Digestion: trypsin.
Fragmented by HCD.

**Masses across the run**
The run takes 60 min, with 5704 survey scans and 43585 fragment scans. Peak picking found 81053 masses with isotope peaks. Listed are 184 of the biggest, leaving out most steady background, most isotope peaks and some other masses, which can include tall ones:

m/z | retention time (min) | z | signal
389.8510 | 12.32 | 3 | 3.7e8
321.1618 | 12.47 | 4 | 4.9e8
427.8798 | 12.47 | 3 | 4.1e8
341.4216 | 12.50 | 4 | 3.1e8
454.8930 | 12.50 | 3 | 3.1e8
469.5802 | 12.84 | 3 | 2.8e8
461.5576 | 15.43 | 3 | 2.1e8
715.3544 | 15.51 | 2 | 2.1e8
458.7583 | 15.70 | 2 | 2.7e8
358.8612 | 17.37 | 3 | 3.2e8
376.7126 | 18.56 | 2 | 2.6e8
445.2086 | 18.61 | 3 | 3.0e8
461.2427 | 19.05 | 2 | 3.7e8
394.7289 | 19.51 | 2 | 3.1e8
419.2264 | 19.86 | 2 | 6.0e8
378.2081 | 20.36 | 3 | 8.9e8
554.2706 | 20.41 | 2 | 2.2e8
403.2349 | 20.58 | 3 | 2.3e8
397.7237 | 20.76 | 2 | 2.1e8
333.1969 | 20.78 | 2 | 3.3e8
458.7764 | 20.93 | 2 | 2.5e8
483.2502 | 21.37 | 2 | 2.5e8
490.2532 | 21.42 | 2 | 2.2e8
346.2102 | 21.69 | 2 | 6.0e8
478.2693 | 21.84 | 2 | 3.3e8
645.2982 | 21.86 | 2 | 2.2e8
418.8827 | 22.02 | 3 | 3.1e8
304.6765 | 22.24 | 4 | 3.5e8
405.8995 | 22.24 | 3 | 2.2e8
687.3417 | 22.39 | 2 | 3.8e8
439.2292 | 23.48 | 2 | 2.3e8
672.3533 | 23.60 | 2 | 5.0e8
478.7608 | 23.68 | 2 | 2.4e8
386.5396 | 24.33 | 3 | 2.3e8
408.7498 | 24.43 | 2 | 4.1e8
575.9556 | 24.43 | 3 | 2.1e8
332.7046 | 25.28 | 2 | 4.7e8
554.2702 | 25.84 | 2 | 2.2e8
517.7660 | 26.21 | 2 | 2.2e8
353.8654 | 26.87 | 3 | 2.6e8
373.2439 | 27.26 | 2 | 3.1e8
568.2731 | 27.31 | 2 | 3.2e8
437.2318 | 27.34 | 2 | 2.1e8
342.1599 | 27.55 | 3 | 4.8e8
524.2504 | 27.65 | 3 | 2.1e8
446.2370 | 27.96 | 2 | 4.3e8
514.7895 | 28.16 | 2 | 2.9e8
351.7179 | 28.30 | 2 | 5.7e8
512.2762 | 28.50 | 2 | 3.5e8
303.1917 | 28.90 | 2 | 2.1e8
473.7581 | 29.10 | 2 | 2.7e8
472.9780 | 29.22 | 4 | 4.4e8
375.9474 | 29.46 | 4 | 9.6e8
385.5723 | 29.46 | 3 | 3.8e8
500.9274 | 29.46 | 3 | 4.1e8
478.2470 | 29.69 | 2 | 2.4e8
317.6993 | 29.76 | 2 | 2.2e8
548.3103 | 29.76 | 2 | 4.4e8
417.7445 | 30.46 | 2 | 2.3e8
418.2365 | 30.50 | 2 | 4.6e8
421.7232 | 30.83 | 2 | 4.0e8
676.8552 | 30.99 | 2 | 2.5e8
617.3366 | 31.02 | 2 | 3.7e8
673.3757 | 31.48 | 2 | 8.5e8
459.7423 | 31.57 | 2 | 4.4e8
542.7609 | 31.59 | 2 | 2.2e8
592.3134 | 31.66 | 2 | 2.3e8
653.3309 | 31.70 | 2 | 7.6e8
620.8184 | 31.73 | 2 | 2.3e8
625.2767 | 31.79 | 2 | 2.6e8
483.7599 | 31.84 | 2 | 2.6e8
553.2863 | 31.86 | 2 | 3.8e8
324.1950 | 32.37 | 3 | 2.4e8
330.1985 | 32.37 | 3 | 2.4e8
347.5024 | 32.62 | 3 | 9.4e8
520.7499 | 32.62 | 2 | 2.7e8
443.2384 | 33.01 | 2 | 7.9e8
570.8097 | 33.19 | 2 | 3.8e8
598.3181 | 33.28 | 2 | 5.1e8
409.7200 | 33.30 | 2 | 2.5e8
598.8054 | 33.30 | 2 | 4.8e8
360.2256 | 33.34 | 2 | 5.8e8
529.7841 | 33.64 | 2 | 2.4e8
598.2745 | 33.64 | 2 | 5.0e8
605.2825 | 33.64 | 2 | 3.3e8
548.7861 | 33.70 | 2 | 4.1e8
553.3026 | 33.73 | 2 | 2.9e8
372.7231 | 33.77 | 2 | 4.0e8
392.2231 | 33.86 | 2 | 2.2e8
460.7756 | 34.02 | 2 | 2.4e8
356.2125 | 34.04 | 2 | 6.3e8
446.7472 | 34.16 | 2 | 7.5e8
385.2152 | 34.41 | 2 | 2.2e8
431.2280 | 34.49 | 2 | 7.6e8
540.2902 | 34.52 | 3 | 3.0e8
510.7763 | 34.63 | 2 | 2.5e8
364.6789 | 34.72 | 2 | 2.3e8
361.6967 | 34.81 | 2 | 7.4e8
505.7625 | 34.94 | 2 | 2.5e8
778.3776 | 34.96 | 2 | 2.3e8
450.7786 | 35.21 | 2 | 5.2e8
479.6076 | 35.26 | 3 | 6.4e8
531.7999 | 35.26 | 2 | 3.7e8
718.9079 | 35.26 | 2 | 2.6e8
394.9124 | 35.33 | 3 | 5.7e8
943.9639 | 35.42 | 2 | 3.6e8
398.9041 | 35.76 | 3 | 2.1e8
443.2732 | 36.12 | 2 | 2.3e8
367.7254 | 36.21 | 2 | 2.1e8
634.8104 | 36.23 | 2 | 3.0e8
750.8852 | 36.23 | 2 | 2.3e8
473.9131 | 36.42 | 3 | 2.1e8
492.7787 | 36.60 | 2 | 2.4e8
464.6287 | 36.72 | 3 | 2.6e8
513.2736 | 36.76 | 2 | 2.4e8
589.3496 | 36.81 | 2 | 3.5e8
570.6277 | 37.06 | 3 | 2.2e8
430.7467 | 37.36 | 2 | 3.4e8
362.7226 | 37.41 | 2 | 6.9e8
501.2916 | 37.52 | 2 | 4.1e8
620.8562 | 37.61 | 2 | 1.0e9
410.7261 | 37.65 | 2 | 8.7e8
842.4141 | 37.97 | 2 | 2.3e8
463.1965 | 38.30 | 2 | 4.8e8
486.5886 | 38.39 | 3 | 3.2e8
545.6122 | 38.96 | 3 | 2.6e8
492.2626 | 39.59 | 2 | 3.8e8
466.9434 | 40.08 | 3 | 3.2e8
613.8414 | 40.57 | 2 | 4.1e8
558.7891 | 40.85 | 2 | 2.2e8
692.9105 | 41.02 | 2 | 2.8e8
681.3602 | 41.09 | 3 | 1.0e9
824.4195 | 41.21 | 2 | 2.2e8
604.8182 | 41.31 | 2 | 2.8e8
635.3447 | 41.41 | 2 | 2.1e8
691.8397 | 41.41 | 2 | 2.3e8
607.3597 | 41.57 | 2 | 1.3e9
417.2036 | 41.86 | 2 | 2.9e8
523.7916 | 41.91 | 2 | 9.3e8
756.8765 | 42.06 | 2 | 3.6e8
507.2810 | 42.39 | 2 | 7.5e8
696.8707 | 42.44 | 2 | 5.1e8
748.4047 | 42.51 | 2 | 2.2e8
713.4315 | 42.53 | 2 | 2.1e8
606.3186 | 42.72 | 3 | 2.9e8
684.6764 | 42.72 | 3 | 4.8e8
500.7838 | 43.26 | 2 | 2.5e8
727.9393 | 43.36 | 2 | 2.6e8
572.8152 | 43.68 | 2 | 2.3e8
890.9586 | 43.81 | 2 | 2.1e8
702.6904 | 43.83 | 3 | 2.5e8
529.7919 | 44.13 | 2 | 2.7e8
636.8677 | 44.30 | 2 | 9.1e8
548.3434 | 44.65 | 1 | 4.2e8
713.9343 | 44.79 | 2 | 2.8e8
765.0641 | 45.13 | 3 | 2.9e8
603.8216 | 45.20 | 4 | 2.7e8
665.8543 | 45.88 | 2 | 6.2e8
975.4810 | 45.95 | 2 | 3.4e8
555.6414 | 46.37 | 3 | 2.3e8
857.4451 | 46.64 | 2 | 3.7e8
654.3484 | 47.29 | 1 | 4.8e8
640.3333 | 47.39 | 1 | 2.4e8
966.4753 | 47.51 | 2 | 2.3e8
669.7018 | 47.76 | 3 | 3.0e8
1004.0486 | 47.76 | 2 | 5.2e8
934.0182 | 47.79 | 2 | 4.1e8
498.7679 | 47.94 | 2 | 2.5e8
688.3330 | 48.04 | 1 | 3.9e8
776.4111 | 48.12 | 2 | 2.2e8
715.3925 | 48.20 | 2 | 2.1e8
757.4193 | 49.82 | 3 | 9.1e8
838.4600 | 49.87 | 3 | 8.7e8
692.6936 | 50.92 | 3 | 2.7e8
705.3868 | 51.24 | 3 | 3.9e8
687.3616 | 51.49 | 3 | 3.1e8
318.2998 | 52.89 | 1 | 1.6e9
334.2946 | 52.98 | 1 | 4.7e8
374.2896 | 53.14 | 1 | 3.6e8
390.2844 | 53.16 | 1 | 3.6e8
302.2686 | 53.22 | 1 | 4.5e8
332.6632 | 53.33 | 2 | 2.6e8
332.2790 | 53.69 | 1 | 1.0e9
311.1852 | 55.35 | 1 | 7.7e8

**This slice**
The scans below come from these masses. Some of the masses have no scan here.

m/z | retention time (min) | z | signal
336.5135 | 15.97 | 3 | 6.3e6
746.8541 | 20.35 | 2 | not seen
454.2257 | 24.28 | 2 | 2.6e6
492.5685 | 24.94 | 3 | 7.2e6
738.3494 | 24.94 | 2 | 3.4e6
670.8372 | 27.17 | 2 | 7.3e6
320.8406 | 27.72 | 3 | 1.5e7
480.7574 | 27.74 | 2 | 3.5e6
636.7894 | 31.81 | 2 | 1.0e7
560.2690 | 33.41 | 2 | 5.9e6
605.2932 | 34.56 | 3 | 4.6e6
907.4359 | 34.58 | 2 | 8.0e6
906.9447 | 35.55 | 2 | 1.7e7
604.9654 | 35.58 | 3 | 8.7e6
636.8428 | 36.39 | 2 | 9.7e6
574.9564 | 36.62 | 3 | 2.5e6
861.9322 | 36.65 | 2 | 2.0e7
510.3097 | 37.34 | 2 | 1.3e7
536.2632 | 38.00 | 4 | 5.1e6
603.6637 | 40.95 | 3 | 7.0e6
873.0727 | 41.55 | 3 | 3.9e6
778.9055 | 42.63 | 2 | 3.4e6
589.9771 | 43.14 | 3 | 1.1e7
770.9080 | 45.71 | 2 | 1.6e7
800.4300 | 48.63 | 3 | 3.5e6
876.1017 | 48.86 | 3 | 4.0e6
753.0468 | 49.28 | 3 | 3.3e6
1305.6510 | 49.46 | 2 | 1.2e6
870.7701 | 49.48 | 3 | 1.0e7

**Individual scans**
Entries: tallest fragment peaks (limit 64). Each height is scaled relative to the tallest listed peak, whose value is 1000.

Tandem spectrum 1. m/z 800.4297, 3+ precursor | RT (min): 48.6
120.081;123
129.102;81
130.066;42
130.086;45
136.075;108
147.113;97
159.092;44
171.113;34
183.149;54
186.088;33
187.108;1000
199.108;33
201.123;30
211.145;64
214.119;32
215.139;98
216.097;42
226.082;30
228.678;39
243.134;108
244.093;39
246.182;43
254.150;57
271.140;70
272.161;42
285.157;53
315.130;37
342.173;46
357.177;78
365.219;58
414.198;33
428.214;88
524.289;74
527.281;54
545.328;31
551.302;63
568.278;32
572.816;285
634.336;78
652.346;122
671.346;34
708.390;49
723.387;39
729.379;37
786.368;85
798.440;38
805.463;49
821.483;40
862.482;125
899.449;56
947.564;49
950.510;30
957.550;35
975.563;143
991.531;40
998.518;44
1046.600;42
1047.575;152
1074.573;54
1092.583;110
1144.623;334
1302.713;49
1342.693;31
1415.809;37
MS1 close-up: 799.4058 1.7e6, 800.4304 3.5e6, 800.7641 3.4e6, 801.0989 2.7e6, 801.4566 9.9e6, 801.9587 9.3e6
Explained peaks: 147.113 y1 | 246.182 y2 | 545.328 y5 | 708.390 y6 | 821.483 y7 | 950.510 y8 | 1047.575 y9 | 524.289 y9++ | 1144.623 y10 | 572.816 y10++ | 243.134 b2 | 357.177 b3 | 428.214 b4 | 527.281 b5 | 798.440 b8 | 129.102 y1-H2O | 130.086 y1-NH3 | 1342.693 y12-NH3 | 671.346 y12-H2O++ | 215.139 a2 | 254.150 internal LSA-H2O | 272.161 internal LSA | 285.157 internal NAV | 315.130 internal ENA | 414.198 internal ENAV | 136.075 Imm-Y
Match: IENAVLSALENTPPELYADIVK
Confidence: firm
Lower-ranked matches: none

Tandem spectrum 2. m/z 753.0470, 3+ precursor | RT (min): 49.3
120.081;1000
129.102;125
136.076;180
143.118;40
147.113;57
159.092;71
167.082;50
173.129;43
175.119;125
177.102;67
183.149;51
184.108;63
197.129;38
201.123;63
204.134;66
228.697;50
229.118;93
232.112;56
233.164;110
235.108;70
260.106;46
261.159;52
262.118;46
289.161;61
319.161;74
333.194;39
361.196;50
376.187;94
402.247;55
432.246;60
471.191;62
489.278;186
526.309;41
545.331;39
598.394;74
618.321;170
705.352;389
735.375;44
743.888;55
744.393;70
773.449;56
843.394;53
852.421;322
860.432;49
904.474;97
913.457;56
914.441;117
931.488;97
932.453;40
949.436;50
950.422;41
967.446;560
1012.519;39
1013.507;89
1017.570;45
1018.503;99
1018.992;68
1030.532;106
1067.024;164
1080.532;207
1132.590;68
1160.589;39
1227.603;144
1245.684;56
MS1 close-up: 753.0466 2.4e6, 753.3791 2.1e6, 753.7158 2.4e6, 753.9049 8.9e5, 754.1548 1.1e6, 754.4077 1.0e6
Explained peaks: 175.119 y1 | 289.161 y2 | 402.247 y3 | 489.278 y4 | 618.321 y5 | 705.352 y6 | 852.421 y7 | 967.446 y8 | 1080.532 y9 | 1227.603 y10 | 262.118 b3 | 860.432 b9 | 1030.532 b11 | 949.436 y8-H2O | 950.422 y8-NH3 | 1018.503 y19-NH3++ | 843.394 b9-NH3 | 913.457 b10-H2O | 914.441 b10-NH3 | 1012.519 b11-H2O | 1013.507 b11-NH3 | 177.102 a2 | 173.129 internal SI-CO | 201.123 internal SI | 229.118 internal LD | 233.164 internal FL-CO | 235.108 internal FS | 261.159 internal FL | 376.187 internal FLD | 120.081 Imm-F
Match: GFGVNNTGLAVFLDFSESINR
Confidence: firm
Lower-ranked matches: none

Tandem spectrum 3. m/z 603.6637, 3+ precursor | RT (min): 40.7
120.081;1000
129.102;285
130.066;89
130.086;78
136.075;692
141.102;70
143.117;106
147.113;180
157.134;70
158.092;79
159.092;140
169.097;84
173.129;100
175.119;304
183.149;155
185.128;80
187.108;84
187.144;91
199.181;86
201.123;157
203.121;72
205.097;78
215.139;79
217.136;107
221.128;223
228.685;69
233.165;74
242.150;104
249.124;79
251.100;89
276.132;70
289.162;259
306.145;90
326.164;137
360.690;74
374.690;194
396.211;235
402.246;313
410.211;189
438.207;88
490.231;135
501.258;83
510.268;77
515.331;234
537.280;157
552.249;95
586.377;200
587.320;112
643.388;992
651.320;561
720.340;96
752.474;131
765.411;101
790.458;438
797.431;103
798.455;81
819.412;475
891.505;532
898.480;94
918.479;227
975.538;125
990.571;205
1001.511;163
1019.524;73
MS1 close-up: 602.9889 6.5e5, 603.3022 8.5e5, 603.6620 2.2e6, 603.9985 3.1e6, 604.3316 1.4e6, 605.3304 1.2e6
Explained peaks: 175.119 y1 | 289.162 y3 | 402.246 y4 | 515.331 y5 | 643.388 y7 | 790.458 y8 | 891.505 y9 | 990.571 y10 | 187.108 b2 | 438.207 b5 | 537.280 b6 | 651.320 b7 | 326.164 b7++ | 374.690 b8++ | 819.412 b9 | 410.211 b9++ | 918.479 b10 | 1019.524 b11 | 510.268 b11++ | 158.092 y1-NH3 | 169.097 b2-H2O | 1001.511 b11-H2O | 501.258 b11-H2O++ | 157.134 internal AL-CO | 173.129 internal VT-CO | 185.128 internal AL | 201.123 internal VT | 205.097 internal FG | 221.128 internal TF-CO | 242.150 internal GAL | 249.124 internal TF | 276.132 internal FGA | 306.145 internal TFG | 120.081 Imm-F
Match: VSGGHVNPAVTFGALIGGR
Confidence: good
Lower-ranked matches: VSGGHVNPAVTFGALLGGR [speculative]
These differ only by I and L, which have the same mass.

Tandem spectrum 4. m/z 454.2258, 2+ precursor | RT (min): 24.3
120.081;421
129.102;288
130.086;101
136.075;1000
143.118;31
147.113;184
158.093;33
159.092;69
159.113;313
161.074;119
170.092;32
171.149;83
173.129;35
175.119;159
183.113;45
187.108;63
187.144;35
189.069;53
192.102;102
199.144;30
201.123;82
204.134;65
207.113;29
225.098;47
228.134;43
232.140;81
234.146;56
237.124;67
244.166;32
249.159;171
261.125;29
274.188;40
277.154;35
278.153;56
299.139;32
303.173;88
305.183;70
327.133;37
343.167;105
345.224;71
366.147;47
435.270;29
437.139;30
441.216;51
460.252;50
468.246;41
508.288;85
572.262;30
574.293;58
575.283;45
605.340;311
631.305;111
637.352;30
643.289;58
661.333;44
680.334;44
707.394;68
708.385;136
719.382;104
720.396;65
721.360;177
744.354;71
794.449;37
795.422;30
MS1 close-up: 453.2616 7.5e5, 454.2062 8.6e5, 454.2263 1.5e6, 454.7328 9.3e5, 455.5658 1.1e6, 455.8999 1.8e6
Explained peaks: 175.119 y1 | 232.140 y2 | 345.224 y3 | 508.288 y4 | 605.340 y5 | 303.173 y5++ | 719.382 y6 | 189.069 b2 | 158.093 y1-NH3 | 161.074 a2 | 136.075 Imm-Y
Match: GMNPYIGR
Confidence: good
Lower-ranked matches: none

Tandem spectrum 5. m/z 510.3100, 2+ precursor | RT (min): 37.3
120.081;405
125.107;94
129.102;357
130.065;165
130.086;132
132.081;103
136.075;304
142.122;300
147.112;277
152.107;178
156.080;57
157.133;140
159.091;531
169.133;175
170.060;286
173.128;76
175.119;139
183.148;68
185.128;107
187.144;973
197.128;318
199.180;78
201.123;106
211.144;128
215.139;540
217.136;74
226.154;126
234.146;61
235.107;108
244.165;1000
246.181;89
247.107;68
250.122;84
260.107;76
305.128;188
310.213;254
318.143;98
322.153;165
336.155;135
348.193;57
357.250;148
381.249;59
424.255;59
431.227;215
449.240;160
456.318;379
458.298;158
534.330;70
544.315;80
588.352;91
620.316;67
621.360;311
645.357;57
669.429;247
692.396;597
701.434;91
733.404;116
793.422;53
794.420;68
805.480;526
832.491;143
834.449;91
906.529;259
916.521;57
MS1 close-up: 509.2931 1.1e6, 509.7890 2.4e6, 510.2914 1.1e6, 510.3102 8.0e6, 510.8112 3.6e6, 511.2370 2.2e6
Explained peaks: 147.112 y1 | 244.165 y2 | 357.250 y3 | 458.298 y4 | 621.360 y5 | 692.396 y6 | 805.480 y7 | 906.529 y8 | 215.139 b2 | 129.102 y1-H2O | 130.086 y1-NH3 | 226.154 y2-H2O | 197.128 b2-H2O | 310.213 b3-H2O | 381.249 b4-H2O | 544.315 b5-H2O | 645.357 b6-H2O | 187.144 a2 | 157.133 internal LA-CO | 183.148 internal LP-CO | 185.128 internal LA | 211.144 internal LP | 235.107 internal AY | 318.143 internal AYT-H2O | 336.155 internal AYT | 348.193 internal LAY | 449.240 internal TLAY | 136.075 Imm-Y
Match: LTLAYTLPK
Confidence: firm
Lower-ranked matches: none

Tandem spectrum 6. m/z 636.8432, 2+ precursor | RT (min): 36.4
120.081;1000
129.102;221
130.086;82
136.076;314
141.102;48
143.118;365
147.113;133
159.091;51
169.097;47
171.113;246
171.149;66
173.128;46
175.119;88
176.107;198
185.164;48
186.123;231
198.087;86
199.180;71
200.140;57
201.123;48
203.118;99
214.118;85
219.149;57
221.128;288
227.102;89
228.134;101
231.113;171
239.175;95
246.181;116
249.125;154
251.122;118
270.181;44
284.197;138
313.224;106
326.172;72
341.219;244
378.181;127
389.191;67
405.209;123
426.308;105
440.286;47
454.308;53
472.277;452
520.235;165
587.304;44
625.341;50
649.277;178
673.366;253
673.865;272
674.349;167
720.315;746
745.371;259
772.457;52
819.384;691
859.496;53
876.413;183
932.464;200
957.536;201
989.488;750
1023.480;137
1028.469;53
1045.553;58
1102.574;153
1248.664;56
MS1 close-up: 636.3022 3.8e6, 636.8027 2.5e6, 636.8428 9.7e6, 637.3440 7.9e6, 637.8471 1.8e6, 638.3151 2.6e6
Explained peaks: 405.209 y3 | 520.235 y4 | 649.277 y5 | 720.315 y6 | 819.384 y7 | 932.464 y8 | 989.488 y9 | 1102.574 y10 | 171.113 b2 | 284.197 b3 | 341.219 b4 | 143.118 a2 | 313.224 a4 | 270.181 internal GLV
Match: GIIGLVAEDRTE
Confidence: firm
Lower-ranked matches: none

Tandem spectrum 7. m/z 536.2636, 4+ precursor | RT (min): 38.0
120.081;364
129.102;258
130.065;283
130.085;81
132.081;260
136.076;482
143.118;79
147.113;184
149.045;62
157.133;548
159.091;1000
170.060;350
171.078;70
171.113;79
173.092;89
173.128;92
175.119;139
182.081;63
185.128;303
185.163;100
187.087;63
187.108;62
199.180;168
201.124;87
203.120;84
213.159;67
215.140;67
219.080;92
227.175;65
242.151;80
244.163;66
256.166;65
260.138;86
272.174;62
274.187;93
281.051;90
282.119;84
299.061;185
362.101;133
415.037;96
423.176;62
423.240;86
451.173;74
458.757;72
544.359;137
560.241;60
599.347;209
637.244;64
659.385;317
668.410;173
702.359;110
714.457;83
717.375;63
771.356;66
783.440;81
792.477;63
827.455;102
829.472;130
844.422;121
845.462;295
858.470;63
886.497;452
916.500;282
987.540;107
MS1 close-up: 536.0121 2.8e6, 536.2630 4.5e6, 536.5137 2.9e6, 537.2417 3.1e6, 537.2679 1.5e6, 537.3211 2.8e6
Explained peaks: 147.113 y1 | 544.359 y4 | 659.385 y5 | 845.462 y6 | 423.240 y6++ | 916.500 y7 | 458.757 y7++ | 987.540 y8 | 129.102 y1-H2O | 130.085 y1-NH3 | 827.455 y6-H2O | 282.119 internal SGH | 159.091 Imm-W
Match: WSGHWLGDNTAAWDQLRK selected as M+1
Confidence: good
Lower-ranked matches: none

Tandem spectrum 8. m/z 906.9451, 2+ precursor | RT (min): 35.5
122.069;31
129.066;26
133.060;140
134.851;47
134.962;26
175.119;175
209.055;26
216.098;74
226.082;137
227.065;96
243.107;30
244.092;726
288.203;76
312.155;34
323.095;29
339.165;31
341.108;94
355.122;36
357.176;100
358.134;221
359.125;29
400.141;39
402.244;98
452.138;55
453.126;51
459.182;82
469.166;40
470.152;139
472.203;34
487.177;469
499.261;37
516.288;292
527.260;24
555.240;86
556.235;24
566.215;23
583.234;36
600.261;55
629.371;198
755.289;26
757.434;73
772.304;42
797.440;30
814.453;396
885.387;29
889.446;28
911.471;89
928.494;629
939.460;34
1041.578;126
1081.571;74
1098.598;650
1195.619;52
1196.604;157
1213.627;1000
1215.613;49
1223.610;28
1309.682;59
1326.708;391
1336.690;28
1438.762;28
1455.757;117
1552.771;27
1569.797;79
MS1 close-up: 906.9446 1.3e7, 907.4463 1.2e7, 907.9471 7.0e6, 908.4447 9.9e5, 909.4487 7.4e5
Explained peaks: 175.119 y1 | 288.203 y2 | 402.244 y3 | 516.288 y4 | 629.371 y5 | 757.434 y6 | 814.453 y7 | 928.494 y8 | 1041.578 y9 | 1098.598 y10 | 1213.627 y11 | 1326.708 y12 | 1455.757 y13 | 1569.797 y14 | 244.092 b2 | 358.134 b3 | 487.177 b4 | 600.261 b5 | 772.304 b7 | 885.387 b8 | 499.261 y4-NH3 | 911.471 y8-NH3 | 1081.571 y10-NH3 | 1195.619 y11-H2O | 1196.604 y11-NH3 | 1309.682 y12-NH3 | 1552.771 y14-NH3 | 226.082 b2-H2O | 227.065 b2-NH3 | 341.108 b3-NH3 | 469.166 b4-H2O | 470.152 b4-NH3 | 583.234 b5-NH3 | 755.289 b7-NH3 | 216.098 a2 | 459.182 a4 | 243.107 internal QN | 339.165 internal NEI-H2O | 357.176 internal NEI | 472.203 internal NEID
Match: DQNEIDGLNGQINNLR
Confidence: firm
Lower-ranked matches: none

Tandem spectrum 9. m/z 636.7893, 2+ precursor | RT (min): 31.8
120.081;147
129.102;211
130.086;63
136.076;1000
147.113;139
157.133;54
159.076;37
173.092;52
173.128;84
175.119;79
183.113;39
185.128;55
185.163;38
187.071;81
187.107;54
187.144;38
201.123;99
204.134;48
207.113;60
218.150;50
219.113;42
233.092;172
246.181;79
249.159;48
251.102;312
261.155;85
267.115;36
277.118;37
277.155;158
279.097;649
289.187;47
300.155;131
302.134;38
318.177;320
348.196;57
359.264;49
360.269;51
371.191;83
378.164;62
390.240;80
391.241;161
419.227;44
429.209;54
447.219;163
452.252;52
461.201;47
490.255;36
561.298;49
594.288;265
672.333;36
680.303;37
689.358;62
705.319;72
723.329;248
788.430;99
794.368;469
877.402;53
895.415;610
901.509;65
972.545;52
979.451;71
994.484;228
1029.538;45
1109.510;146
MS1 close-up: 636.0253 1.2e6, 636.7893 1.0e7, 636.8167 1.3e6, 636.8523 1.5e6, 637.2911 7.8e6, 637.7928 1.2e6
Explained peaks: 147.113 y1 | 204.134 y2 | 261.155 y3 | 318.177 y4 | 447.219 y5 | 594.288 y6 | 723.329 y7 | 794.368 y8 | 895.415 y9 | 994.484 y10 | 1109.510 y11 | 279.097 b2 | 378.164 b3 | 129.102 y1-H2O | 130.086 y1-NH3 | 187.107 y2-NH3 | 429.209 y5-H2O | 705.319 y7-H2O | 877.402 y9-H2O | 461.201 b4-H2O | 251.102 a2 | 159.076 internal EG-CO | 173.092 internal TA | 173.128 internal VT-CO | 183.113 internal VT-H2O | 187.071 internal EG | 201.123 internal VT | 277.118 internal EF | 302.134 internal TAE | 120.081 Imm-F | 136.076 Imm-Y
Match: YDVTAEFEGGGK
Confidence: firm
Lower-ranked matches: none

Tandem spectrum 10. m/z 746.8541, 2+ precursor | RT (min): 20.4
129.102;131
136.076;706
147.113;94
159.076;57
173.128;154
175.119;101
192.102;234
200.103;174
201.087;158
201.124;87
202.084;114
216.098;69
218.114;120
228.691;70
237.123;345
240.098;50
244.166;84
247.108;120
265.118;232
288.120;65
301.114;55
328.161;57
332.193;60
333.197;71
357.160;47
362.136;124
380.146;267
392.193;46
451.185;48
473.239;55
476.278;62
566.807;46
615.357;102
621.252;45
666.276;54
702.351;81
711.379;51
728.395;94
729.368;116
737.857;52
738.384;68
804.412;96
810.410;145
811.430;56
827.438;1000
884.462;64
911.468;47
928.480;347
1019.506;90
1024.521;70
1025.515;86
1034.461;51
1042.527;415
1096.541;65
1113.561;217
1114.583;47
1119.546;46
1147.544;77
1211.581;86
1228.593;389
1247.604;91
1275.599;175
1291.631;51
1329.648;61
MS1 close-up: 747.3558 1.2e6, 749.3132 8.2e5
Explained peaks: 218.114 y2 | 615.357 y5 | 827.438 y7 | 928.480 y8 | 1042.527 y9 | 1113.561 y10 | 1228.593 y11 | 1329.648 y12 | 265.118 b2 | 380.146 b3 | 451.185 b4 | 666.276 b6 | 1034.461 b9 | 1147.544 b10 | 1275.599 b11 | 200.103 y2-H2O | 201.087 y2-NH3 | 328.161 y3-H2O | 810.410 y7-NH3 | 911.468 y8-NH3 | 1024.521 y9-H2O | 1025.515 y9-NH3 | 1096.541 y10-NH3 | 1211.581 y11-NH3 | 247.108 b2-H2O | 362.136 b3-H2O | 237.123 a2 | 1119.546 a10 | 1247.604 a11 | 737.857 parent-H2O++ | 216.098 internal NT | 288.120 internal TDA | 301.114 internal DAN | 136.076 Imm-Y
Match: YTDANTPDRLQQA
Confidence: firm
Lower-ranked matches: none

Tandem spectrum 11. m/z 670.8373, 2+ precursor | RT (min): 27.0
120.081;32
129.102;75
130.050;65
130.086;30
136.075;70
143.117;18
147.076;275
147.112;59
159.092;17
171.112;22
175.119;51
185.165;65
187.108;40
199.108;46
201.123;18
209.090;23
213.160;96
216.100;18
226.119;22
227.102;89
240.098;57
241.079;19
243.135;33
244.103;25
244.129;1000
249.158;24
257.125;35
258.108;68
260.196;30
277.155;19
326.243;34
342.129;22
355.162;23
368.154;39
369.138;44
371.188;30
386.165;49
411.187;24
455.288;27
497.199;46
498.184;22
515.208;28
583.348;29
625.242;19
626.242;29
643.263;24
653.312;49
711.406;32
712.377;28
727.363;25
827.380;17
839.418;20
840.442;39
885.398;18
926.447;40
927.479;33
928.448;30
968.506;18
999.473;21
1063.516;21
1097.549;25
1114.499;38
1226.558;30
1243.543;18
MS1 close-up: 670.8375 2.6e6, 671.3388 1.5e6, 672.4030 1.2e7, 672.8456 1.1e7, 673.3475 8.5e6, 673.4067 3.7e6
Explained peaks: 147.076 y1 | 244.129 y2 | 213.160 b2 | 326.243 b3 | 455.288 b4 | 583.348 b5 | 711.406 b6 | 840.442 b7 | 968.506 b8 | 1097.549 b9 | 130.050 y1-NH3 | 226.119 y2-H2O | 227.102 y2-NH3 | 355.162 y3-H2O | 185.165 a2 | 240.098 internal EQ-H2O | 243.135 internal LE | 257.125 internal QQ | 258.108 internal EQ | 368.154 internal EQQ-H2O | 386.165 internal EQQ | 515.208 internal EQQE
Match: VLLEQQEQEPQ
Confidence: firm
Lower-ranked matches: none

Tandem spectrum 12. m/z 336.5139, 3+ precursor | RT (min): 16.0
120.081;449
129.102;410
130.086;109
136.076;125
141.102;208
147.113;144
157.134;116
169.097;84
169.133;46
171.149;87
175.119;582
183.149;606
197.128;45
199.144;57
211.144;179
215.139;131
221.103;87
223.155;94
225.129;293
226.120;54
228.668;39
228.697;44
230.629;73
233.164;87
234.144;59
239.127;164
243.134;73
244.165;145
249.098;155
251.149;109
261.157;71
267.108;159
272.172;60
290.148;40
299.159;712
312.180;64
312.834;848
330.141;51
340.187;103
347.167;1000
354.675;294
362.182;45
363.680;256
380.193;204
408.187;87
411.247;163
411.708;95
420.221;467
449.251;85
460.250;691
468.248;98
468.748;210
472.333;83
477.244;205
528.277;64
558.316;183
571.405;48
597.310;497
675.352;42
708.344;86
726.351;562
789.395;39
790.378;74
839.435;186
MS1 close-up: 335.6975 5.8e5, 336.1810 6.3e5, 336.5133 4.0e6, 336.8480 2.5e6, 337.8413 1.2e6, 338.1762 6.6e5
Explained peaks: 175.119 y1 | 290.148 y2 | 347.167 y3 | 460.250 y4 | 230.629 y4++ | 597.310 y5 | 299.159 y5++ | 726.351 y6 | 363.680 y6++ | 839.435 y7 | 420.221 y7++ | 468.748 y8++ | 312.834 y8+++ | 169.097 b2 | 330.141 y3-NH3 | 708.344 y6-H2O | 354.675 y6-H2O++ | 411.708 y7-NH3++ | 141.102 a2 | 183.149 internal PI-CO | 211.144 internal PI | 215.139 internal IE-CO | 223.155 internal HI-CO | 243.134 internal IE | 249.098 internal EH-H2O | 251.149 internal HI | 267.108 internal EH | 340.187 internal PIE | 362.182 internal IEH-H2O | 380.193 internal IEH | 477.244 internal PIEH
Match: APIEHIGDR
Confidence: firm
Lower-ranked matches: none

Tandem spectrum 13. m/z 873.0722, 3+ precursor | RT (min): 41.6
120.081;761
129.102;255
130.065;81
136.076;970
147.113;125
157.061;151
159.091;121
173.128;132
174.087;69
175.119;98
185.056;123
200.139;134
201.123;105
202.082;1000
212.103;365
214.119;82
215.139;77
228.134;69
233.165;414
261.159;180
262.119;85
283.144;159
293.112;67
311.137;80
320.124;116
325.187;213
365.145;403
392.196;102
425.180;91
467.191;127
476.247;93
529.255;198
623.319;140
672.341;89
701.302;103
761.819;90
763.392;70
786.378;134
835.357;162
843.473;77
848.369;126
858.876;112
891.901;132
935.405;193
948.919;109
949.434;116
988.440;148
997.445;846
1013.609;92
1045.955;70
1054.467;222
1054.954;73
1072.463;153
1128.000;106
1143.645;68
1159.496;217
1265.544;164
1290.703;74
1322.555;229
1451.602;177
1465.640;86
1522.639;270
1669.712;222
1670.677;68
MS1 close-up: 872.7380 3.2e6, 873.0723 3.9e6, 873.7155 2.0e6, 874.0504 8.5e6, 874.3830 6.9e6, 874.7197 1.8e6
Explained peaks: 147.113 y1 | 476.247 y5 | 623.319 y6 | 786.378 y7 | 949.434 y8 | 1265.544 y11 | 261.159 b2 | 997.445 b15++ | 129.102 y1-H2O | 988.440 b15-H2O++ | 233.165 a2 | 120.081 Imm-F | 136.076 Imm-Y | 159.091 Imm-W
Match: FLYEEKWNQISNDYYFGNTGK selected as M+1
Confidence: good
Lower-ranked matches: none

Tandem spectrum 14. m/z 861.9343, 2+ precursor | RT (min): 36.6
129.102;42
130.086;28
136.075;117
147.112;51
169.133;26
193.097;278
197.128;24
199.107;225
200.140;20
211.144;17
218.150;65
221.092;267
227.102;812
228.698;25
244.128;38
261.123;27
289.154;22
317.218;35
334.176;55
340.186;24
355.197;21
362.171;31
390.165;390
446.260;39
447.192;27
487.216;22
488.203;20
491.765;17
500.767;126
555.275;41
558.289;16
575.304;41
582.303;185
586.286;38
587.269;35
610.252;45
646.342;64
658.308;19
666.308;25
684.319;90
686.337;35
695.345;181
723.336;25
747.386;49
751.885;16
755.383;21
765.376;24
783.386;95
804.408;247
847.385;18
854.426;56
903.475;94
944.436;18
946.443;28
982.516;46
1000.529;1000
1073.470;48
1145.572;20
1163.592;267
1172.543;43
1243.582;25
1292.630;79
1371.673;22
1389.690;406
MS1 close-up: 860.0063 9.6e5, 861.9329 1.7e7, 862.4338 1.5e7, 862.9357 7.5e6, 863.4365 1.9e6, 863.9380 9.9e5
Explained peaks: 147.112 y1 | 218.150 y2 | 317.218 y3 | 446.260 y4 | 575.304 y5 | 646.342 y6 | 747.386 y7 | 804.408 y8 | 903.475 y9 | 1000.529 y10 | 500.767 y10++ | 1163.592 y11 | 582.303 y11++ | 1292.630 y12 | 1389.690 y13 | 695.345 y13++ | 751.885 y14++ | 221.092 b2 | 334.176 b3 | 723.336 b6 | 129.102 y1-H2O | 130.086 y1-NH3 | 200.140 y2-H2O | 982.516 y10-H2O | 491.765 y10-H2O++ | 1145.572 y11-H2O | 1371.673 y13-H2O | 686.337 y13-H2O++ | 193.097 a2 | 169.133 internal PV-CO | 197.128 internal PV | 199.107 internal PE-CO | 211.144 internal IP | 227.102 internal PE | 261.123 internal YP | 340.186 internal IPE | 355.197 internal PVGT | 390.165 internal PEY | 487.216 internal PEYP | 555.275 internal PVGTAE | 586.286 internal PEYPV | 136.075 Imm-Y
Match: GYIPEYPVGTAEEVAK
Confidence: firm
Lower-ranked matches: none

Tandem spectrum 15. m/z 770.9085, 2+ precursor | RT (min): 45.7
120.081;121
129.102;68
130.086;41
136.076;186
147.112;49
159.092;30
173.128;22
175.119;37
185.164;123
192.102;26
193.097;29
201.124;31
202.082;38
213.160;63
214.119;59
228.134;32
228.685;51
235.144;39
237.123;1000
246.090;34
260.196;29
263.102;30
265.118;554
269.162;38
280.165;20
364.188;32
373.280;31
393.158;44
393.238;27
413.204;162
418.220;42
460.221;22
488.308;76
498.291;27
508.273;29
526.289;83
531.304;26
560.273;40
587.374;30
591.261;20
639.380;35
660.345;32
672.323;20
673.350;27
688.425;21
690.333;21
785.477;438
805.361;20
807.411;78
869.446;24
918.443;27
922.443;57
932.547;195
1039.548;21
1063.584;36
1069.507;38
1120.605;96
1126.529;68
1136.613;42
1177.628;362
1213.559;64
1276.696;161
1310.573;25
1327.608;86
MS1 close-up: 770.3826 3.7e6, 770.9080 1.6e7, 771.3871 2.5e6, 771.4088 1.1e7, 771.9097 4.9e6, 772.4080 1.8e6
Explained peaks: 147.112 y1 | 260.196 y2 | 373.280 y3 | 488.308 y4 | 587.374 y5 | 688.425 y6 | 785.477 y7 | 393.238 y7++ | 932.547 y8 | 1063.584 y9 | 1120.605 y10 | 1177.628 y11 | 1276.696 y12 | 265.118 b2 | 364.188 b3 | 129.102 y1-H2O | 130.086 y1-NH3 | 460.221 b5-H2O | 591.261 b6-H2O | 237.123 a2 | 173.128 internal TV-CO | 201.124 internal TV | 214.119 internal VGG | 246.090 internal GGM | 393.158 internal GGMF | 413.204 internal PTVD | 526.289 internal PTVDI | 120.081 Imm-F | 136.076 Imm-Y
Match: TYVGGMFPTVDILK
Confidence: firm
Lower-ranked matches: none

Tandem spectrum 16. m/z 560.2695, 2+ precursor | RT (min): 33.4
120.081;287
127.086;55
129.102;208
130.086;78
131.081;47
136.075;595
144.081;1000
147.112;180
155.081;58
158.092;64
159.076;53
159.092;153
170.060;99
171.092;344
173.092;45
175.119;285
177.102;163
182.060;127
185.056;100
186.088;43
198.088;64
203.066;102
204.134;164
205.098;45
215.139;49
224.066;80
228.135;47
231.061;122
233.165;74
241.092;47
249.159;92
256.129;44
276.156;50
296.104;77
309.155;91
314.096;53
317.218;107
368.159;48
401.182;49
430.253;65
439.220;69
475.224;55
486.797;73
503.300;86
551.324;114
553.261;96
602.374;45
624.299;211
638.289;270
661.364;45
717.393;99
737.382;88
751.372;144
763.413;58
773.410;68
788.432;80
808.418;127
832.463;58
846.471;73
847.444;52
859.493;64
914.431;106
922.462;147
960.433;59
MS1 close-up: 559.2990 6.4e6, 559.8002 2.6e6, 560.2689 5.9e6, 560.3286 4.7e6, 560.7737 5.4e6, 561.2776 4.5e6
Explained peaks: no assignments
Match: no reliable match

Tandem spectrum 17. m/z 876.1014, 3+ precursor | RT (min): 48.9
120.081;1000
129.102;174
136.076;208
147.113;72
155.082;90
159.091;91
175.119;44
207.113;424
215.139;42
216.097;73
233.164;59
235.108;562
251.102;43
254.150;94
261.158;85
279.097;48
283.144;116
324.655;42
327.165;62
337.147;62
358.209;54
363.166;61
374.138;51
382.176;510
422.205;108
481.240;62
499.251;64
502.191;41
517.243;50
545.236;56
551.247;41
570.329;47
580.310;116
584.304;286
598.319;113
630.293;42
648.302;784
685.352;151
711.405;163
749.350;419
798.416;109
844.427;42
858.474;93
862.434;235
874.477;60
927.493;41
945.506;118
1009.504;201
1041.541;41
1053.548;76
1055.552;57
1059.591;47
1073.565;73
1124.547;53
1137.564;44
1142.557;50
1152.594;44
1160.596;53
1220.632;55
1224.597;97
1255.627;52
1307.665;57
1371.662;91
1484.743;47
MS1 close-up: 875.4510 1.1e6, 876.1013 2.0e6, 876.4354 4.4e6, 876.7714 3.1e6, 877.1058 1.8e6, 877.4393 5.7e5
Explained peaks: 147.113 y1 | 422.205 y3 | 551.247 y4 | 648.302 y5 | 324.655 y5++ | 749.350 y6 | 862.434 y7 | 1009.504 y8 | 1137.564 y9 | 1224.597 y10 | 1371.662 y11 | 1484.743 y12 | 1041.541 y19++ | 235.108 b2 | 382.176 b3 | 545.236 b4 | 1142.557 b11 | 1255.627 b12 | 129.102 y1-H2O | 358.209 y3-CH4SO | 584.304 y5-CH4SO | 630.293 y5-H2O | 685.352 y6-CH4SO | 844.427 y7-H2O | 945.506 y8-CH4SO | 1073.565 y9-CH4SO | 1160.596 y10-CH4SO | 1307.665 y11-CH4SO | 1124.547 b11-H2O | 207.113 a2 | 517.243 a4 | 155.082 internal PG | 215.139 internal LT | 216.097 internal SQ | 233.164 internal IF-CO | 254.150 internal PGV | 261.158 internal IF | 363.166 internal FSQ | 374.138 internal PEM(ox) | 499.251 internal PGVTGS | 120.081 Imm-F | 136.076 Imm-Y
Match: SFFYPGVTGSVIFSQFLTPEM(ox)QK
Confidence: firm
Lower-ranked matches: none

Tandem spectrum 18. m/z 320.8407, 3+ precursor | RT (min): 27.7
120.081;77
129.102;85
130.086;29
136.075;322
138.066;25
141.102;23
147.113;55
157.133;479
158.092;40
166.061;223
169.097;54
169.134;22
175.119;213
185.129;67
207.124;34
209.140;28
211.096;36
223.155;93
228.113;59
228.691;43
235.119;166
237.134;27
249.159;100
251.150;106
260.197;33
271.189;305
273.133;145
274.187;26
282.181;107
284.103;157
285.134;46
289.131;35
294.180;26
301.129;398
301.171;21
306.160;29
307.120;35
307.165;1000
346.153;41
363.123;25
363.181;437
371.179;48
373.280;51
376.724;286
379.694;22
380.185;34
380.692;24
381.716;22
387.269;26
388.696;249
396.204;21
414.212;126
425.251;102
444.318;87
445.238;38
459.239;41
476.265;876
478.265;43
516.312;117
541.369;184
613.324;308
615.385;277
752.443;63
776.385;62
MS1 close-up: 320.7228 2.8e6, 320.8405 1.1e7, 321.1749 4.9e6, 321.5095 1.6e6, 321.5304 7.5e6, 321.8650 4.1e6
Explained peaks: 175.119 y1 | 306.160 y2 | 363.181 y3 | 476.265 y4 | 613.324 y5 | 307.165 y5++ | 776.385 y6 | 388.696 y6++ | 445.238 y7++ | 185.129 b2 | 158.092 y1-NH3 | 289.131 y2-NH3 | 346.153 y3-NH3 | 459.239 y4-NH3 | 380.185 y6-NH3++ | 157.133 a2 | 223.155 internal HL-CO | 251.150 internal HL | 273.133 internal YH-CO | 301.129 internal YH | 414.212 internal LYH | 136.075 Imm-Y
Match: ALYHLGMR
Confidence: firm
Lower-ranked matches: none

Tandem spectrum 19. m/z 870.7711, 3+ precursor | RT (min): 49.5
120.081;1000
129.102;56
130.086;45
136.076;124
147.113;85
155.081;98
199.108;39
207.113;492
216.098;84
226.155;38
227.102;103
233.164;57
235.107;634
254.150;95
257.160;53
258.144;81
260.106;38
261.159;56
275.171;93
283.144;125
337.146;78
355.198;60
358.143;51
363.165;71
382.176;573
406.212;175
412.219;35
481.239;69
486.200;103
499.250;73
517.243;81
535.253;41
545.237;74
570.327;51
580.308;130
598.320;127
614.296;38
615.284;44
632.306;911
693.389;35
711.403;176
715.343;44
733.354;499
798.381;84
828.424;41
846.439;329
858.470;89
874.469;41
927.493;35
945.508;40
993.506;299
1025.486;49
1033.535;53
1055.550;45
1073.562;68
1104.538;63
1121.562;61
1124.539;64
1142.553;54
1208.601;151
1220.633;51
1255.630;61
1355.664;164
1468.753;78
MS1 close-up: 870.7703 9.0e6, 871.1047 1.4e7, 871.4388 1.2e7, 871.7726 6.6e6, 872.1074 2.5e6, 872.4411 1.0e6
Compared with scan 17, the neutral mass is about 15.99 Da lighter. Recurring here: scan 17's b2, b3, b4, b11, b12 and y1. Shifted by that mass: that scan's y3 to 406.212, y4 to 535.253, y5 to 632.306, y6 to 733.354, y7 to 846.439.
Explained peaks: 147.113 y1 | 275.171 y2 | 406.212 y3 | 535.253 y4 | 632.306 y5 | 733.354 y6 | 846.439 y7 | 993.506 y8 | 1121.562 y9 | 1208.601 y10 | 1355.664 y11 | 1468.753 y12 | 1033.535 y19++ | 235.107 b2 | 382.176 b3 | 545.237 b4 | 798.381 b7 | 1142.553 b11 | 1255.630 b12 | 129.102 y1-H2O | 130.086 y1-NH3 | 257.160 y2-H2O | 258.144 y2-NH3 | 517.243 y4-H2O | 614.296 y5-H2O | 615.284 y5-NH3 | 715.343 y6-H2O | 828.424 y7-H2O | 1104.538 y9-NH3 | 1124.539 b11-H2O | 207.113 a2 | 155.081 internal PG | 199.108 internal TP | 216.098 internal SQ | 227.102 internal PE | 233.164 internal IF-CO | 254.150 internal PGV | 260.106 internal MQ | 261.159 internal IF | 355.198 internal PGVT | 358.143 internal PEM | 363.165 internal FSQ | 412.219 internal PGVTG | 486.200 internal PEMQ | 499.250 internal PGVTGS | 120.081 Imm-F | 136.076 Imm-Y
Match: SFFYPGVTGSVIFSQFLTPEMQK
Confidence: firm
Lower-ranked matches: none

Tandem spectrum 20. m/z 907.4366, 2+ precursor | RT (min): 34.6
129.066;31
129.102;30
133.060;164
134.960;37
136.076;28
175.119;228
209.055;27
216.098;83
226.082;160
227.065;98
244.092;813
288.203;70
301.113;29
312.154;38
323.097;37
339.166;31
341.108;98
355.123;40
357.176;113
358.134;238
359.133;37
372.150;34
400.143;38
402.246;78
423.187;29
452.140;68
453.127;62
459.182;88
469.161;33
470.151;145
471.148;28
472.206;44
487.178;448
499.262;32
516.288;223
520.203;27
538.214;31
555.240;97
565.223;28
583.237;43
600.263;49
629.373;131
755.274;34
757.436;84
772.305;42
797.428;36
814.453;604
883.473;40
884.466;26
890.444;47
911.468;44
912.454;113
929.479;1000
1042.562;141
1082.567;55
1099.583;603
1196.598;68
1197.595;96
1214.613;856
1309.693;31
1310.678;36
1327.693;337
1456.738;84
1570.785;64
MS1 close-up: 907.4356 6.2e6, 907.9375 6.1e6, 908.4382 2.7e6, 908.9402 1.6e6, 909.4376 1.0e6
Compared with scan 8, this peptide measures about 0.98 Da heavier. Recurring here: scan 8's b7, y1, y2, y3, y4, y5, y6 and y7. Shifted by that mass: scan 8's y8 to 929.479, y9 to 1042.562, y10 to 1099.583, y11 to 1214.613, y12 to 1327.693.
Explained peaks: 175.119 y1 | 288.203 y2 | 402.246 y3 | 516.288 y4 | 629.373 y5 | 757.436 y6 | 814.453 y7 | 929.479 y8 | 1042.562 y9 | 1099.583 y10 | 1214.613 y11 | 1327.693 y12 | 1456.738 y13 | 1570.785 y14 | 244.092 b2 | 358.134 b3 | 487.178 b4 | 600.263 b5 | 772.305 b7 | 499.262 y4-NH3 | 797.428 y7-NH3 | 912.454 y8-NH3 | 1082.567 y10-NH3 | 1196.598 y11-H2O | 1197.595 y11-NH3 | 1309.693 y12-H2O | 1310.678 y12-NH3 | 226.082 b2-H2O | 227.065 b2-NH3 | 341.108 b3-NH3 | 470.151 b4-NH3 | 583.237 b5-NH3 | 216.098 a2 | 459.182 a4 | 301.113 internal N(deam)GQ | 339.166 internal NEI-H2O | 357.176 internal NEI | 372.150 internal QNE | 472.206 internal NEID
Match: DQNEIDGLN(deam)GQINNLR
Confidence: firm
Lower-ranked matches: none

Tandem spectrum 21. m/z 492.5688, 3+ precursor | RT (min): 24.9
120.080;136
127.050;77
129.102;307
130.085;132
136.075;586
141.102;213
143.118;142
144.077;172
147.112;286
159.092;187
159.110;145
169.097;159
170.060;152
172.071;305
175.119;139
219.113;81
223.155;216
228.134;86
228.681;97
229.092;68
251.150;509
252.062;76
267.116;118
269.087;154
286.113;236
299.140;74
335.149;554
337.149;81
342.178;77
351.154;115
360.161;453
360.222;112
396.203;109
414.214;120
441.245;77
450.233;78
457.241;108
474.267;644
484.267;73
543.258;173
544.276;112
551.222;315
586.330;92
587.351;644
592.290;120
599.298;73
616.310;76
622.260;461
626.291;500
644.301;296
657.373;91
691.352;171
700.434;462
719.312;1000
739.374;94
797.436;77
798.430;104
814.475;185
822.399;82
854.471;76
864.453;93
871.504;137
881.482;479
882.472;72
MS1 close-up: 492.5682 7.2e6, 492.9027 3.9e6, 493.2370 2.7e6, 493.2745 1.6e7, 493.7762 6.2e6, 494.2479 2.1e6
Explained peaks: 175.119 y1 | 335.149 y2 | 551.222 y4 | 622.260 y5 | 719.312 y6 | 360.161 y6++ | 251.150 b2 | 414.214 b3 | 543.258 b4 | 644.301 b5 | 351.154 y6-H2O++ | 396.203 b3-H2O | 626.291 b5-H2O | 739.374 b6-H2O | 223.155 a2 | 616.310 a5 | 141.102 internal PA-CO | 169.097 internal PA | 136.075 Imm-Y
Match: HLYETIPATDC(cam)R
Confidence: firm
Lower-ranked matches: none

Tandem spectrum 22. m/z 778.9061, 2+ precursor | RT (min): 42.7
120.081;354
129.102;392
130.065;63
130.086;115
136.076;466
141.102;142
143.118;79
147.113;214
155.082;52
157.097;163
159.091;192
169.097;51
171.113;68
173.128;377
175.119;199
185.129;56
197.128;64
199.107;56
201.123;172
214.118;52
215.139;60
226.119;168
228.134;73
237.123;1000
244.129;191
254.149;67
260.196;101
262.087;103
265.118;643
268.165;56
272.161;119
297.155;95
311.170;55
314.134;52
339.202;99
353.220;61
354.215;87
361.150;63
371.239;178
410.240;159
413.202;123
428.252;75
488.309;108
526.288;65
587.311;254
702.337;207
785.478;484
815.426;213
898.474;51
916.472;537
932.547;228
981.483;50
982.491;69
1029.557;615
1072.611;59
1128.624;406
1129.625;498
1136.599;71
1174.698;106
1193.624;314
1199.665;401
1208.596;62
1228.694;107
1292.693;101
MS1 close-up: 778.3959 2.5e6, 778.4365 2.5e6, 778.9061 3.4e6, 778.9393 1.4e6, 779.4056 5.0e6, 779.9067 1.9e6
Relative to scan 15, this peptide measures about 16.00 Da heavier. The peaks in common include scan 15's b2, y1, y2, y4, y7 and y8. Moved by the same mass: that scan's y10 to 1136.599, y11 to 1193.624, y12 to 1292.693.
Explained peaks: 147.113 y1 | 260.196 y2 | 488.309 y4 | 785.478 y7 | 932.547 y8 | 1136.599 y10 | 1193.624 y11 | 1292.693 y12 | 265.118 b2 | 129.102 y1-H2O | 130.086 y1-NH3 | 1072.611 y10-CH4SO | 1129.625 y11-CH4SO | 1228.694 y12-CH4SO | 237.123 a2 | 214.118 internal VGG | 262.087 internal GGM(ox) | 413.202 internal PTVD | 526.288 internal PTVDI | 120.081 Imm-F | 136.076 Imm-Y
Match: TYVGGM(ox)FPTVDILK
Confidence: firm
Lower-ranked matches: none

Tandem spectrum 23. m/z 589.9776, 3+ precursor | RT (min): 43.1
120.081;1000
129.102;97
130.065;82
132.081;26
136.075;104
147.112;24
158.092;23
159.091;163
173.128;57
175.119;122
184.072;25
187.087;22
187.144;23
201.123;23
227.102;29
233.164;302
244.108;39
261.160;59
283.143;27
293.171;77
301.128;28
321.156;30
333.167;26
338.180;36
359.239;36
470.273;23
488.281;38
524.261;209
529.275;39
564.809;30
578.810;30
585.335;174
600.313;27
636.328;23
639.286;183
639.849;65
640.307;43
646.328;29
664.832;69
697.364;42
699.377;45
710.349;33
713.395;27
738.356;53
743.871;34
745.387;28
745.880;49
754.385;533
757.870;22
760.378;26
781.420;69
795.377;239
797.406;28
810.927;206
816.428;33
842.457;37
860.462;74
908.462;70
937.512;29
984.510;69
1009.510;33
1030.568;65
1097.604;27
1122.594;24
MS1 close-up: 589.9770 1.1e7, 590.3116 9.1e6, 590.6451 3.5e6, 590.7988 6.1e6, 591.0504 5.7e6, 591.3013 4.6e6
Explained peaks: 175.119 y1 | 338.180 y2 | 524.261 y3 | 639.286 y4 | 738.356 y5 | 795.377 y6 | 908.462 y7 | 1009.510 y8 | 1122.594 y9 | 639.849 y10++ | 697.364 y11++ | 754.385 y12++ | 810.927 y13++ | 261.160 b2 | 646.328 b5 | 860.462 b7 | 1030.568 b9 | 797.406 b13++ | 158.092 y1-NH3 | 321.156 y2-NH3 | 745.387 y12-H2O++ | 842.457 b7-H2O | 233.164 a2 | 120.081 Imm-F | 136.075 Imm-Y | 159.091 Imm-W
Match: FLNDRLTLGVDWYR
Confidence: firm
Lower-ranked matches: none

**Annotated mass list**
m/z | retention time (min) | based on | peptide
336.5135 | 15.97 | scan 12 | APIEHIGDR
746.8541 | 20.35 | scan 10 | YTDANTPDRLQQA
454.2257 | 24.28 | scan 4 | GMNPYIGR
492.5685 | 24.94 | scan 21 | HLYETIPATDC(cam)R
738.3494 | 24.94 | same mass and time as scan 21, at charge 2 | HLYETIPATDC(cam)R
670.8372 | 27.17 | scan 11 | VLLEQQEQEPQ
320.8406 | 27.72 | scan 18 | ALYHLGMR
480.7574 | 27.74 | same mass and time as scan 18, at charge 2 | ALYHLGMR
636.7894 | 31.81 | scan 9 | YDVTAEFEGGGK
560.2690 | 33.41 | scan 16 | unknown
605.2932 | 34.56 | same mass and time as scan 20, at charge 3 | DQNEIDGLN(deam)GQINNLR
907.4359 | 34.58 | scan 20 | DQNEIDGLN(deam)GQINNLR
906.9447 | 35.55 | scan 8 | DQNEIDGLNGQINNLR
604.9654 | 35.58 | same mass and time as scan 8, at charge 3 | DQNEIDGLNGQINNLR
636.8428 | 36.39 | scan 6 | GIIGLVAEDRTE
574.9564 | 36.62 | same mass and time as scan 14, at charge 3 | GYIPEYPVGTAEEVAK
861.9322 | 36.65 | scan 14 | GYIPEYPVGTAEEVAK
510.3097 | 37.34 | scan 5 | LTLAYTLPK
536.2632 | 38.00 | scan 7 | WSGHWLGDNTAAWDQLRK selected as M+1
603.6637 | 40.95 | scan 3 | VSGGHVNPAVTFGALIGGR
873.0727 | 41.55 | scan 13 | FLYEEKWNQISNDYYFGNTGK selected as M+1
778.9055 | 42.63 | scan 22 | TYVGGM(ox)FPTVDILK
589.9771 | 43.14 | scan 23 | FLNDRLTLGVDWYR
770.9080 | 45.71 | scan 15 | TYVGGMFPTVDILK
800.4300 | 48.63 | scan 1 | IENAVLSALENTPPELYADIVK
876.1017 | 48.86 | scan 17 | SFFYPGVTGSVIFSQFLTPEM(ox)QK
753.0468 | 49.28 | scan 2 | GFGVNNTGLAVFLDFSESINR
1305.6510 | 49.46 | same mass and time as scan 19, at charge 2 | SFFYPGVTGSVIFSQFLTPEMQK
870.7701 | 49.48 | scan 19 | SFFYPGVTGSVIFSQFLTPEMQK